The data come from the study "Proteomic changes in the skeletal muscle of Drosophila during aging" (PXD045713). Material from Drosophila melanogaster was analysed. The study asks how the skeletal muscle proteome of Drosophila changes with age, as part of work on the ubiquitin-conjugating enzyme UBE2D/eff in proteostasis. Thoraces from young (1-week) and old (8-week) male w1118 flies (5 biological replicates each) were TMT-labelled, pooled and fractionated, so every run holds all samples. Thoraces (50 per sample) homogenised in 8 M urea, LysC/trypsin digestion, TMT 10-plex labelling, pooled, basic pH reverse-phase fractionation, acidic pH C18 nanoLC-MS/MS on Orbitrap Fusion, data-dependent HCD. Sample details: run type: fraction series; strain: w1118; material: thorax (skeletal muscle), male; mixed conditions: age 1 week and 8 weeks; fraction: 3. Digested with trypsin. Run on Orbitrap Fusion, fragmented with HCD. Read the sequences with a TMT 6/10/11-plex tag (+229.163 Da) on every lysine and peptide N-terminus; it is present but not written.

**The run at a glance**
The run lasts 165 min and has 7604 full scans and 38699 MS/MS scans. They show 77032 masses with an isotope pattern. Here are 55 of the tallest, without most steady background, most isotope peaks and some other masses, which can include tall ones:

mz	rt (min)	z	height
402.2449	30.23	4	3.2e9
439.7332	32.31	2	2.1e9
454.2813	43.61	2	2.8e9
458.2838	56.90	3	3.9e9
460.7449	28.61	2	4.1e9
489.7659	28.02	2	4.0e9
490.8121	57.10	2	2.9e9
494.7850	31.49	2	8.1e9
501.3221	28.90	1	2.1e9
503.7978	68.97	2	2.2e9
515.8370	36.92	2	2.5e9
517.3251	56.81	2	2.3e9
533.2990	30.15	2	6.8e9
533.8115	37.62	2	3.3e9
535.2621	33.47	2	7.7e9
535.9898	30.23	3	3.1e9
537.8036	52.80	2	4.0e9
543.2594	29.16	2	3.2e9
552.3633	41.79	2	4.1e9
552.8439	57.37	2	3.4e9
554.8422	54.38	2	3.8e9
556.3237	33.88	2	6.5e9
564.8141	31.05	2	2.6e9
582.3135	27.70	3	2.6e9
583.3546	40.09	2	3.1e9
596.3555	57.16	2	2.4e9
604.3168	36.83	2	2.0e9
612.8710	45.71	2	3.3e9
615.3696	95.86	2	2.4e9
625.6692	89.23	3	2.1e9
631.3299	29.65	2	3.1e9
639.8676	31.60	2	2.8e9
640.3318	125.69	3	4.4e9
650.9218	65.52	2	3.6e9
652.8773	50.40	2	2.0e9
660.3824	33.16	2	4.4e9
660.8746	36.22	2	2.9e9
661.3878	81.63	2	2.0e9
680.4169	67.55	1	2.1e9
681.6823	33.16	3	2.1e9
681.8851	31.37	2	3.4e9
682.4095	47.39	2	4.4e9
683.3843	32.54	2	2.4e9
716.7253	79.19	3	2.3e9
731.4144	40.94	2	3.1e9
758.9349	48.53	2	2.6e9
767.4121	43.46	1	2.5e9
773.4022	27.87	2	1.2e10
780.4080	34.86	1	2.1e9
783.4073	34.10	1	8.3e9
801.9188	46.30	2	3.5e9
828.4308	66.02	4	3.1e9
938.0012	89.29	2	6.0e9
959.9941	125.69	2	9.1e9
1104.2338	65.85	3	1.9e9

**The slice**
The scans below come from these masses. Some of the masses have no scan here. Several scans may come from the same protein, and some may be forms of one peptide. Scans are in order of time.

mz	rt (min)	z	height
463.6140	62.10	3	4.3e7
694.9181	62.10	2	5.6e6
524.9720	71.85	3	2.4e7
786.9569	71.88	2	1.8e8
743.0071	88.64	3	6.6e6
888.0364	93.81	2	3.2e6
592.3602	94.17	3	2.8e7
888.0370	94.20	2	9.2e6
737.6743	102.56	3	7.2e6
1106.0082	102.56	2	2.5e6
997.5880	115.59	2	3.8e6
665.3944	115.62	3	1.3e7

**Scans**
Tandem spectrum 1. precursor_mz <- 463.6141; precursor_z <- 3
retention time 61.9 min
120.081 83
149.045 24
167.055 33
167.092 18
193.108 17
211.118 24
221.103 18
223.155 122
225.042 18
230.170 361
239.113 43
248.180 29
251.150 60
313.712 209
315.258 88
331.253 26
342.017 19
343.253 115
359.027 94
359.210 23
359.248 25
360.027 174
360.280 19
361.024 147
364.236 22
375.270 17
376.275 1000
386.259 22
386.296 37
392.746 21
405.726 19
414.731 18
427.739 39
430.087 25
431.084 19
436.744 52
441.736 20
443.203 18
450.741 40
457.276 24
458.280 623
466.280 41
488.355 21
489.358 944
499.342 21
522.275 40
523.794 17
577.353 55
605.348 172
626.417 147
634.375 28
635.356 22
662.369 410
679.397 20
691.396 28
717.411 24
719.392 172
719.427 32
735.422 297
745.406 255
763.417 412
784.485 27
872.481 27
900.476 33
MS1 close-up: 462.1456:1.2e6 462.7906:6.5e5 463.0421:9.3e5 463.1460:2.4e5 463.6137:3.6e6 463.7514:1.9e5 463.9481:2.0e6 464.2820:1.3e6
Proposed peptide: IDFGTHIK, 99%
Protein: Methionine aminopeptidase 2 (und, O61540)
Fragment annotation: 376.275 is y1; 489.358 is y2; 458.280 is b2; 763.417 is b5; 662.369 is b4; 230.170 is tag ion; 735.422 is a5; 745.406 is b5-H2O; 313.712 is y3++; 605.348 is b3; 626.417 is y3; 223.155 is int. HI-CO; 343.253 is b1; 315.258 is a1; 120.081 is F immonium; 251.150 is int. HI; 577.353 is a3; 239.113 is int. TH; 466.280 is y6++; 450.741 is b6++; 900.476 is b6; 634.375 is a4; 784.485 is y5; 872.481 is a6; 359.248 is y1-NH3; 457.276 is y6-H2O++; 211.118 is int. TH-CO; 364.236 is y4++; 392.746 is y5++; 441.736 is b6-H2O++; 221.103 is int. TH-H2O; 443.203 is int. FGTH; 523.794 is y7++

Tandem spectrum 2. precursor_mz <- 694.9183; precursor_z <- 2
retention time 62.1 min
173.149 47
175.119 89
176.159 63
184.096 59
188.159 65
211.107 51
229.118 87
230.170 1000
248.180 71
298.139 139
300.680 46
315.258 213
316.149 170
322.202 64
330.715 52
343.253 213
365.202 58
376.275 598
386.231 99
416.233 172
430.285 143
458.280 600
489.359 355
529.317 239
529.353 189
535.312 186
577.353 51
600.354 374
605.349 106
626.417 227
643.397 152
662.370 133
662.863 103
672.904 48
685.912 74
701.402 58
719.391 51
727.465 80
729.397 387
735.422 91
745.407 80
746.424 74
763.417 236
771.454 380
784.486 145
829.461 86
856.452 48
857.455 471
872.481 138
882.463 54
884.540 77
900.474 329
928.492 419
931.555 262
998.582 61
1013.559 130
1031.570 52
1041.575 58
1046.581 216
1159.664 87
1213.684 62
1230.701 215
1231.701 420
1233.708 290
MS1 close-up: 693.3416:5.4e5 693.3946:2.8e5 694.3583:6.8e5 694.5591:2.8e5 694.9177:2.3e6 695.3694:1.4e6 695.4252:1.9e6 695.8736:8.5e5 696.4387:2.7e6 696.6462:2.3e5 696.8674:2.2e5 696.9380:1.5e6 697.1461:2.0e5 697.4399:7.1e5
Same neutral mass as scan 1, at another charge and at about the same time. The peaks in common include scan 1's b3, b4, b5, b6, y1, y2, y3 and y5.
Proposed peptide: IDFGTHIK, 99%
Protein: Methionine aminopeptidase 2 (und, O61540)
Fragment annotation: 230.170 is tag ion; 458.280 is b2; 376.275 is y1; 489.359 is y2; 900.474 is b6; 931.555 is y6; 763.417 is b5; 626.417 is y3; 1046.581 is y7; 315.258 is a1; 343.253 is b1; 784.486 is y5; 430.285 is a2; 872.481 is a6; 662.370 is b4; 1013.559 is b7; 605.349 is b3; 735.422 is a5; 727.465 is y4; 745.407 is b5-H2O; 685.912 is precursor-H2O++; 882.463 is b6-H2O; 577.353 is a3

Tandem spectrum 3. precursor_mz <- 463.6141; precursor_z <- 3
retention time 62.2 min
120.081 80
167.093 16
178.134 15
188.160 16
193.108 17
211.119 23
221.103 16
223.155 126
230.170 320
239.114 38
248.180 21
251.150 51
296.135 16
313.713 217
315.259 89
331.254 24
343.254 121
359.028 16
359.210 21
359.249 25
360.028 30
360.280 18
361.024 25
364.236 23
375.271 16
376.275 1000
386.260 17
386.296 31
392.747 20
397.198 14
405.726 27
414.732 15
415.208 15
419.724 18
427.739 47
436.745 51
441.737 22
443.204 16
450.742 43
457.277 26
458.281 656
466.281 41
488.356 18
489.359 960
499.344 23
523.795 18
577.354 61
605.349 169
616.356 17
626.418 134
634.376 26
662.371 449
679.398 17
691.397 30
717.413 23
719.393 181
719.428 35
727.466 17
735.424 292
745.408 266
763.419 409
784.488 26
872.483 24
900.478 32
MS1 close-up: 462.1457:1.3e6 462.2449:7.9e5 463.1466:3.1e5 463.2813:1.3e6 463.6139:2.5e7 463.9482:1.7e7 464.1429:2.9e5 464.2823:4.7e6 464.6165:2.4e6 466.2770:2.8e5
The same precursor as scan 1 and at about the same time. The peaks in common include that scan's y2, y3, y3++, y4++, y5, y5++, y6++ and y7++.
Proposed peptide: IDFGTHIK, 99%
Protein: Methionine aminopeptidase 2 (und, O61540)
Fragment annotation: 376.275 is y1; 489.359 is y2; 458.281 is b2; 662.371 is b4; 763.419 is b5; 230.170 is tag ion; 735.424 is a5; 745.408 is b5-H2O; 313.713 is y3++; 605.349 is b3; 626.418 is y3; 223.155 is int. HI-CO; 343.254 is b1; 315.259 is a1; 120.081 is F immonium; 577.354 is a3; 251.150 is int. HI; 450.742 is b6++; 466.281 is y6++; 239.114 is int. TH; 900.478 is b6; 634.376 is a4; 784.488 is y5; 457.277 is y6-H2O++; 359.249 is y1-NH3; 872.483 is a6; 364.236 is y4++; 211.119 is int. TH-CO; 441.737 is b6-H2O++; 392.747 is y5++; 523.795 is y7++; 727.466 is y4; 221.103 is int. TH-H2O; 296.135 is int. GTH; 443.204 is int. FGTH

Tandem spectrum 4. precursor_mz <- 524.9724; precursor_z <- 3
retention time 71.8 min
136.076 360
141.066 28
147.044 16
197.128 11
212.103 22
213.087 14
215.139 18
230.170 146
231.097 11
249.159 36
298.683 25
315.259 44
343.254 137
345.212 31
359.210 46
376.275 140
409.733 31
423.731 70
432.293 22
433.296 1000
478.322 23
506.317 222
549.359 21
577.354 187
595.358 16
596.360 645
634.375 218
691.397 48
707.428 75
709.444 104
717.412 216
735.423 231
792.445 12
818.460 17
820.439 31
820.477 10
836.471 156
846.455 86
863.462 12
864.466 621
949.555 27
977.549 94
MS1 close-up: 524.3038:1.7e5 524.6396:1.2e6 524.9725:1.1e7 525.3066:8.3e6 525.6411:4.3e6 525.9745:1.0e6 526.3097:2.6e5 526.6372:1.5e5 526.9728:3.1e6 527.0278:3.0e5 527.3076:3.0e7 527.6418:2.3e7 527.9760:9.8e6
Proposed peptide: LYAGTELYGK, 99%
Protein: GH03305p (Phgdh, Q9VKI8)
Fragment annotation: 433.296 is y2; 596.360 is y3; 864.466 is b6; 136.076 is Y immonium; 735.423 is b5; 506.317 is b2; 634.375 is b4; 717.412 is b5-H2O; 577.354 is b3; 836.471 is a6; 230.170 is tag ion; 376.275 is y1; 343.254 is b1; 709.444 is y4; 977.549 is b7; 846.455 is b6-H2O; 707.428 is a5; 315.259 is a1; 949.555 is a7; 298.683 is y3++; 478.322 is a2; 549.359 is a3; 213.087 is int. TE-H2O; 231.097 is int. TE; 820.477 is y5-H2O

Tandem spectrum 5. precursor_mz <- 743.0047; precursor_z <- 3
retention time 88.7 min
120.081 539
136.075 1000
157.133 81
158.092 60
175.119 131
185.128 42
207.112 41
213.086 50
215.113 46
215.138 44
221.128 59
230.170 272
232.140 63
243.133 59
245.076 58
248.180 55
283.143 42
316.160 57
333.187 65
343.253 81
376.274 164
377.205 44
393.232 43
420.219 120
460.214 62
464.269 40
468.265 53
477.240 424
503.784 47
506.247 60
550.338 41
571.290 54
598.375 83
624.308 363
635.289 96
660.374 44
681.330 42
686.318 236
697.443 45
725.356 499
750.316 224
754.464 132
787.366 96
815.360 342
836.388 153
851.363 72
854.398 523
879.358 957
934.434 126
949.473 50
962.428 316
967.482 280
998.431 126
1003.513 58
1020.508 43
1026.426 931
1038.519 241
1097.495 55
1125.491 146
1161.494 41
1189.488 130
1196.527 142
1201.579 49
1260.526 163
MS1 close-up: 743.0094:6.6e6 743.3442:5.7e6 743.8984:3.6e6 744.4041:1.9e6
Proposed peptide: M[Oxidation]EEDEFYAIETFGSTGR, 99%
Protein: Methionine aminopeptidase 2 (und, O61540)
Fragment annotation: 136.075 is Y immonium; 879.358 is b5; 1026.426 is b6; 120.081 is F immonium; 854.398 is y8; 725.356 is y7; 477.240 is y5; 624.308 is y6; 815.360 is b5-CH4SO; 962.428 is b6-CH4SO; 967.482 is y9; 230.170 is tag ion; 1038.519 is y10; 686.318 is b4-CH4SO; 750.316 is b4; 1260.526 is b8; 836.388 is y8-H2O; 1125.491 is b7-CH4SO; 1196.527 is b8-CH4SO; 175.119 is y1; 1189.488 is b7; 998.431 is a6; 420.219 is y4; 635.289 is b3; 157.133 is int. AI-CO; 851.363 is a5; 333.187 is y3; 232.140 is y2; 460.214 is y5-NH3; 506.247 is b2; 158.092 is y1-NH3; 243.133 is int. IE; 245.076 is int. ED; 316.160 is y3-NH3; 571.290 is b3-CH4SO; 949.473 is y9-H2O; 1201.579 is y11; 215.113 is y2-NH3; 215.138 is int. IE-CO; 377.205 is b1; 1020.508 is y10-H2O; 185.128 is int. AI; 1161.494 is a7

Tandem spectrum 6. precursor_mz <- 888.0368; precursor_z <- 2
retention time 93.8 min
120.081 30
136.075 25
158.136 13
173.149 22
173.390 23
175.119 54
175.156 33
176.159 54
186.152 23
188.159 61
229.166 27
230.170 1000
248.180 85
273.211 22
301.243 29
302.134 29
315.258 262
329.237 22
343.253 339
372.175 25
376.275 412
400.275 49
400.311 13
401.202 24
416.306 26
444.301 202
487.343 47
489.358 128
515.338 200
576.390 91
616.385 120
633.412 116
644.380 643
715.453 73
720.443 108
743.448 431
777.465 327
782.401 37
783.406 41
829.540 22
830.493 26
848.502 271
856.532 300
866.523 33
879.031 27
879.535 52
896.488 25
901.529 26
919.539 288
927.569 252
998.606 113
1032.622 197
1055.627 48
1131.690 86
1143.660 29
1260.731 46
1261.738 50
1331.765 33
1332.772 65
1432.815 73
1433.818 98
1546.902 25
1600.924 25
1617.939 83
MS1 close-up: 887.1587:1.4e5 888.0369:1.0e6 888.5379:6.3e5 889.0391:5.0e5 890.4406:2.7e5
Proposed peptide: ITAEVLAAGSGSLK, 99%
Protein: GH03305p (Phgdh, Q9VKI8)
Fragment annotation: 230.170 is tag ion; 644.380 is b4; 743.448 is b5; 376.275 is y1; 343.253 is b1; 777.465 is y6; 856.532 is b6; 919.539 is y8; 848.502 is y7; 315.258 is a1; 927.569 is b7; 444.301 is b2; 515.338 is b3; 1032.622 is y9; 489.358 is y2; 616.385 is y4-NH3; 633.412 is y4; 998.606 is b8; 720.443 is y5; 1433.818 is y13 isotope; 576.390 is y3; 1131.690 is y10; 1432.815 is y13; 715.453 is a5; 879.535 is precursor-H2O++ isotope; 1261.738 is y11 isotope; 1055.627 is b9; 487.343 is a3; 1260.731 is y11; 1331.765 is y12; 302.134 is int. TAE; 879.031 is precursor-H2O++; 901.529 is y8-H2O; 416.306 is a2; 830.493 is y7-H2O; 401.202 is int. TAEV

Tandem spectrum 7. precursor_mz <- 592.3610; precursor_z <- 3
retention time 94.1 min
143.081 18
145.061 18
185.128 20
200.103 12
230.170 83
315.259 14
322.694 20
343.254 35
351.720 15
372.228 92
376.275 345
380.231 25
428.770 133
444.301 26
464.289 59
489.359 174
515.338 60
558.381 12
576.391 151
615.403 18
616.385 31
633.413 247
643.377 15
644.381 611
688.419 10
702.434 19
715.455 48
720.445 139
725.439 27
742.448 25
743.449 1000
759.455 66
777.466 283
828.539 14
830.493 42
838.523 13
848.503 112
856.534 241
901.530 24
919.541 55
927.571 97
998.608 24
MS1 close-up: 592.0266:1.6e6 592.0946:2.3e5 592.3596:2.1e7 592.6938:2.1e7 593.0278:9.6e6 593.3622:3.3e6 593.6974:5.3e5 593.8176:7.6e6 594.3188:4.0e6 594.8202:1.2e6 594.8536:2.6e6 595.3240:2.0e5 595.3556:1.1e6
Same neutral mass as scan 6, at another charge and at about the same time. The peaks in common include that scan's y1, y2, y3, y4, y5, y6, y7 and y8.
Proposed peptide: ITAEVLAAGSGSLK, 99%
Protein: GH03305p (Phgdh, Q9VKI8)
Fragment annotation: 743.449 is b5; 644.381 is b4; 376.275 is y1; 777.466 is y6; 633.413 is y4; 856.534 is b6; 489.359 is y2; 576.391 is y3; 720.445 is y5; 848.503 is y7; 927.571 is b7; 230.170 is tag ion; 759.455 is y6-H2O; 515.338 is b3; 919.541 is y8; 715.455 is a5; 830.493 is y7-H2O; 343.254 is b1; 616.385 is y4-NH3; 725.439 is b5-H2O; 444.301 is b2; 380.231 is y6-H2O++; 998.608 is b8; 901.530 is y8-H2O; 185.128 is int. LA; 702.434 is y5-H2O; 143.081 is int. AA; 145.061 is int. GS; 615.403 is y4-H2O; 351.720 is y5-H2O++; 828.539 is a6; 315.259 is a1; 838.523 is b6-H2O; 558.381 is y3-H2O; 200.103 is int. AAG

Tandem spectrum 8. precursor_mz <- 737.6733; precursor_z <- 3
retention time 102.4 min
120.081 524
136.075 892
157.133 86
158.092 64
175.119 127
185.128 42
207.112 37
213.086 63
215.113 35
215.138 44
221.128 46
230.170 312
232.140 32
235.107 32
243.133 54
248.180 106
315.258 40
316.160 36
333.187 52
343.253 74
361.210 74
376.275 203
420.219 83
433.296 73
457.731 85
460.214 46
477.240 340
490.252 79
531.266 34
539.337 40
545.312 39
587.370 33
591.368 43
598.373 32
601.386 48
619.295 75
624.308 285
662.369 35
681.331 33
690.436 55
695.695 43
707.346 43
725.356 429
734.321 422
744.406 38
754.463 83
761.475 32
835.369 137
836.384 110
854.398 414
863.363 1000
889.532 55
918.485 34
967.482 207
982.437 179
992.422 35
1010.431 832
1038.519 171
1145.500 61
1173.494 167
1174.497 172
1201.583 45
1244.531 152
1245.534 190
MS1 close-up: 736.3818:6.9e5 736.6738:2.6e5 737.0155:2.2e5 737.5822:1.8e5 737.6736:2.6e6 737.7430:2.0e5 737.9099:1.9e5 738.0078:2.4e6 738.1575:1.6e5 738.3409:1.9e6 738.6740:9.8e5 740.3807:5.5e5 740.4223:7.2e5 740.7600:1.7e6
Relative to scan 5, this peptide measures about 15.99 Da lighter. Recurring here: that scan's y4, y5, y6, y7, y8, y9, y10 and y11. Moved by the same mass: that scan's b1 to 361.210, b2 to 490.252, b3 to 619.295, b4 to 734.321, b5 to 863.363.
Proposed peptide: MEEDEFYAIETFGSTGR, 99%
Protein: Methionine aminopeptidase 2 (und, O61540)
Fragment annotation: 863.363 is b5; 136.075 is Y immonium; 1010.431 is b6; 120.081 is F immonium; 725.356 is y7; 734.321 is b4; 854.398 is y8; 477.240 is y5; 230.170 is tag ion; 624.308 is y6; 967.482 is y9; 1245.534 is b8 isotope; 982.437 is a6; 1174.497 is b7 isotope; 1038.519 is y10; 1173.494 is b7; 1244.531 is b8; 835.369 is a5; 175.119 is y1; 836.384 is y8-H2O; 157.133 is int. AI-CO; 420.219 is y4; 490.252 is b2; 619.295 is b3; 361.210 is b1; 158.092 is y1-NH3; 1145.500 is a7; 243.133 is int. IE; 333.187 is y3; 460.214 is y5-NH3; 1201.583 is y11; 215.138 is int. IE-CO; 707.346 is y7-H2O; 185.128 is int. AI; 207.112 is int. YA-CO; 316.160 is y3-NH3; 215.113 is y2-NH3; 992.422 is b6-H2O; 235.107 is int. YA; 232.140 is y2

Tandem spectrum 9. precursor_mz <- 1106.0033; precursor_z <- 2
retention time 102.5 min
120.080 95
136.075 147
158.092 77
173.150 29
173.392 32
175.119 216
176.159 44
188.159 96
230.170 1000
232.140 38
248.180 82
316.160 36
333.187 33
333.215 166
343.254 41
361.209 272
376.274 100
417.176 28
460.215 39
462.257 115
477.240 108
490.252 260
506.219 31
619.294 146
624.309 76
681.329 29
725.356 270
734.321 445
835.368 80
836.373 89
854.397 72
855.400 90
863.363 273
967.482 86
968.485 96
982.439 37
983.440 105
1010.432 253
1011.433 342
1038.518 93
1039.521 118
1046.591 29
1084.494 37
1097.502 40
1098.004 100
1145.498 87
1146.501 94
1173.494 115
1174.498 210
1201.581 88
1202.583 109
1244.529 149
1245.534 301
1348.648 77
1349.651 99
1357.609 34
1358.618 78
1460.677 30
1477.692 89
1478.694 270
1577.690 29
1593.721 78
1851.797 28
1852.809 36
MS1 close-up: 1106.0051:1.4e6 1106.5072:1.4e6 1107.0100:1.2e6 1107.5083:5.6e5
The same neutral mass as scan 8, at another charge and at about the same time. Recurring here: that scan's y3, y5, y6, y7, y8, y9, y10 and y11.
Proposed peptide: MEEDEFYAIETFGSTGR, 99%
Protein: Methionine aminopeptidase 2 (und, O61540)
Fragment annotation: 230.170 is tag ion; 734.321 is b4; 863.363 is b5; 361.209 is b1; 725.356 is y7; 490.252 is b2; 1010.432 is b6; 175.119 is y1; 333.215 is a1; 1244.529 is b8; 136.075 is Y immonium; 619.294 is b3; 1039.521 is y10 isotope; 462.257 is a2; 1173.494 is b7; 1202.583 is y11 isotope; 477.240 is y5; 1098.004 is precursor-NH3++ isotope; 1349.651 is y12 isotope; 968.485 is y9 isotope; 120.080 is F immonium; 1146.501 is a7 isotope; 1038.518 is y10; 1477.692 is y13; 1201.581 is y11; 1145.498 is a7; 967.482 is y9; 835.368 is a5; 1348.648 is y12; 158.092 is y1-NH3; 624.309 is y6; 854.397 is y8; 1097.502 is precursor-NH3++; 460.215 is y5-NH3; 232.140 is y2; 982.439 is a6; 316.160 is y3-NH3; 1357.609 is b9; 333.187 is y3; 1460.677 is y13-NH3

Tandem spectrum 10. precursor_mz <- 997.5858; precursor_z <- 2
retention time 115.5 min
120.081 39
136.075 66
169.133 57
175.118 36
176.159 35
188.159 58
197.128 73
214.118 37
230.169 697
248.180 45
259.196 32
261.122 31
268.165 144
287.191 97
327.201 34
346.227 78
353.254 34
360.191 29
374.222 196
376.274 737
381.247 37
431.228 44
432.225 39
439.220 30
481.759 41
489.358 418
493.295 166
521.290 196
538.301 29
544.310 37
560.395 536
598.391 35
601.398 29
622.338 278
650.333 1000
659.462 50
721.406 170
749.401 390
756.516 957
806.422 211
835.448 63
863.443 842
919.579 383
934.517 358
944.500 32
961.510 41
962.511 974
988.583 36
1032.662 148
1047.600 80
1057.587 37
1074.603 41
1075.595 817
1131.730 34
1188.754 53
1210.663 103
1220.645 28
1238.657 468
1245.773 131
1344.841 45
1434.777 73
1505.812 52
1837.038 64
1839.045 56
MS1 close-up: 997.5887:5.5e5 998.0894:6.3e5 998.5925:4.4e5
Proposed peptide: GSFEVGGVIYPVAIK, 99%
Protein: Glycerol-3-phosphate acyltransferase 4, isoform D (Gpat4, A0A0B4LGJ9)
Fragment annotation: 650.333 is b4; 962.511 is b8; 756.516 is y5; 863.443 is b7; 1075.595 is b9; 376.274 is y1; 230.169 is tag ion; 560.395 is y3; 1238.657 is b10; 489.358 is y2; 749.401 is b5; 919.579 is y6; 934.517 is a8; 622.338 is a4; 806.422 is b6; 374.222 is b2; 521.290 is b3; 721.406 is a5; 493.295 is a3; 1032.662 is y7; 268.165 is int. PVA; 1245.773 is y10; 1210.663 is a10; 287.191 is b1; 1047.600 is a9; 346.227 is a2; 1434.777 is b12; 197.128 is int. PV; 136.075 is Y immonium; 835.448 is a7; 169.133 is int. PV-CO; 1188.754 is y9; 1505.812 is b13; 659.462 is y4; 1344.841 is y11; 431.228 is int. YPVA; 120.081 is F immonium; 381.247 is int. PVAI; 214.118 is int. VGG; 1057.587 is b9-H2O; 988.583 is precursor-H2O++; 1131.730 is y8; 327.201 is int. GGVI; 259.196 is a1; 944.500 is b8-H2O; 261.122 is int. YP; 360.191 is int. YPV; 1220.645 is b10-H2O

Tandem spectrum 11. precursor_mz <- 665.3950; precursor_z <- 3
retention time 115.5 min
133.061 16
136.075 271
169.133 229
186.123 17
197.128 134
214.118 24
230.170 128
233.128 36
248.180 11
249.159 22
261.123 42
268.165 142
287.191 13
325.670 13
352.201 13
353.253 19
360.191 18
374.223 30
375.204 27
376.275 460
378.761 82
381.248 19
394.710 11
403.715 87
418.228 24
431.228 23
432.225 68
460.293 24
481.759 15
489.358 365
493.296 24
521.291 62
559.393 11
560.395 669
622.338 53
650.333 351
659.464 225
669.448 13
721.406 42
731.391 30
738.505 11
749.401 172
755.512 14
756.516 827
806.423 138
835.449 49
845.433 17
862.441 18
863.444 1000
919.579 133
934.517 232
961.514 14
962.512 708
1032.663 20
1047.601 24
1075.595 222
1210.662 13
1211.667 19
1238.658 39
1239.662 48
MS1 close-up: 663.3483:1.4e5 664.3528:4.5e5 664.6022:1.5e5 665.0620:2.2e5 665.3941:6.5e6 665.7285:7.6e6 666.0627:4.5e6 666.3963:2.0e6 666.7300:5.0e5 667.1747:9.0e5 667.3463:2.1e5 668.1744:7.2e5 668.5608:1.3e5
The same neutral mass as scan 10, in a different charge state and at about the same time. The peaks in common include scan 10's b10, y1, y2, y3, y4, y5, y6 and y7.
Proposed peptide: GSFEVGGVIYPVAIK, 99%
Protein: Glycerol-3-phosphate acyltransferase 4, isoform D (Gpat4, A0A0B4LGJ9)
Fragment annotation: 863.444 is b7; 756.516 is y5; 962.512 is b8; 560.395 is y3; 376.275 is y1; 489.358 is y2; 650.333 is b4; 136.075 is Y immonium; 934.517 is a8; 169.133 is int. PV-CO; 659.464 is y4; 1075.595 is b9; 749.401 is b5; 268.165 is int. PVA; 806.423 is b6; 197.128 is int. PV; 919.579 is y6; 230.170 is tag ion; 378.761 is y5++; 521.291 is b3; 622.338 is a4; 835.449 is a7; 1239.662 is b10 isotope; 721.406 is a5; 261.123 is int. YP; 1238.658 is b10; 233.128 is int. YP-CO; 731.391 is b5-H2O; 374.223 is b2; 1047.601 is a9; 214.118 is int. VGG; 493.296 is a3; 460.293 is y6++; 431.228 is int. YPVA; 1032.663 is y7; 381.248 is int. PVAI; 360.191 is int. YPV; 845.433 is b7-H2O; 287.191 is b1; 1210.662 is a10

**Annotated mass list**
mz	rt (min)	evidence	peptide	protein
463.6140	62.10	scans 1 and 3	IDFGTHIK	und
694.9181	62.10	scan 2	IDFGTHIK	und
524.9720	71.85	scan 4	LYAGTELYGK	Phgdh
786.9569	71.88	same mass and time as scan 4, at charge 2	LYAGTELYGK	Phgdh
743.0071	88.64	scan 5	M[Oxidation]EEDEFYAIETFGSTGR	und
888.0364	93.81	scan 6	ITAEVLAAGSGSLK	Phgdh
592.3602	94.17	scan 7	ITAEVLAAGSGSLK	Phgdh
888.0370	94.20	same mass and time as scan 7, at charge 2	ITAEVLAAGSGSLK	Phgdh
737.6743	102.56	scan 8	MEEDEFYAIETFGSTGR	und
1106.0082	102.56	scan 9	MEEDEFYAIETFGSTGR	und
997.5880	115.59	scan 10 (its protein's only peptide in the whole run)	GSFEVGGVIYPVAIK	Gpat4 (rests on one peptide)
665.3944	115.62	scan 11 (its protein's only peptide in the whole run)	GSFEVGGVIYPVAIK	Gpat4 (rests on one peptide)

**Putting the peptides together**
- Scans 1, 2, 3, 5, 8 and 9: 2 peptides of Methionine aminopeptidase 2 (und, O61540). These scans cover residues 220-227 and 325-341 of its 448 residues.
- Scans 4, 6 and 7: 2 peptides of GH03305p (Phgdh, Q9VKI8). These scans cover residues 58-71 and 137-146 of its 332 residues.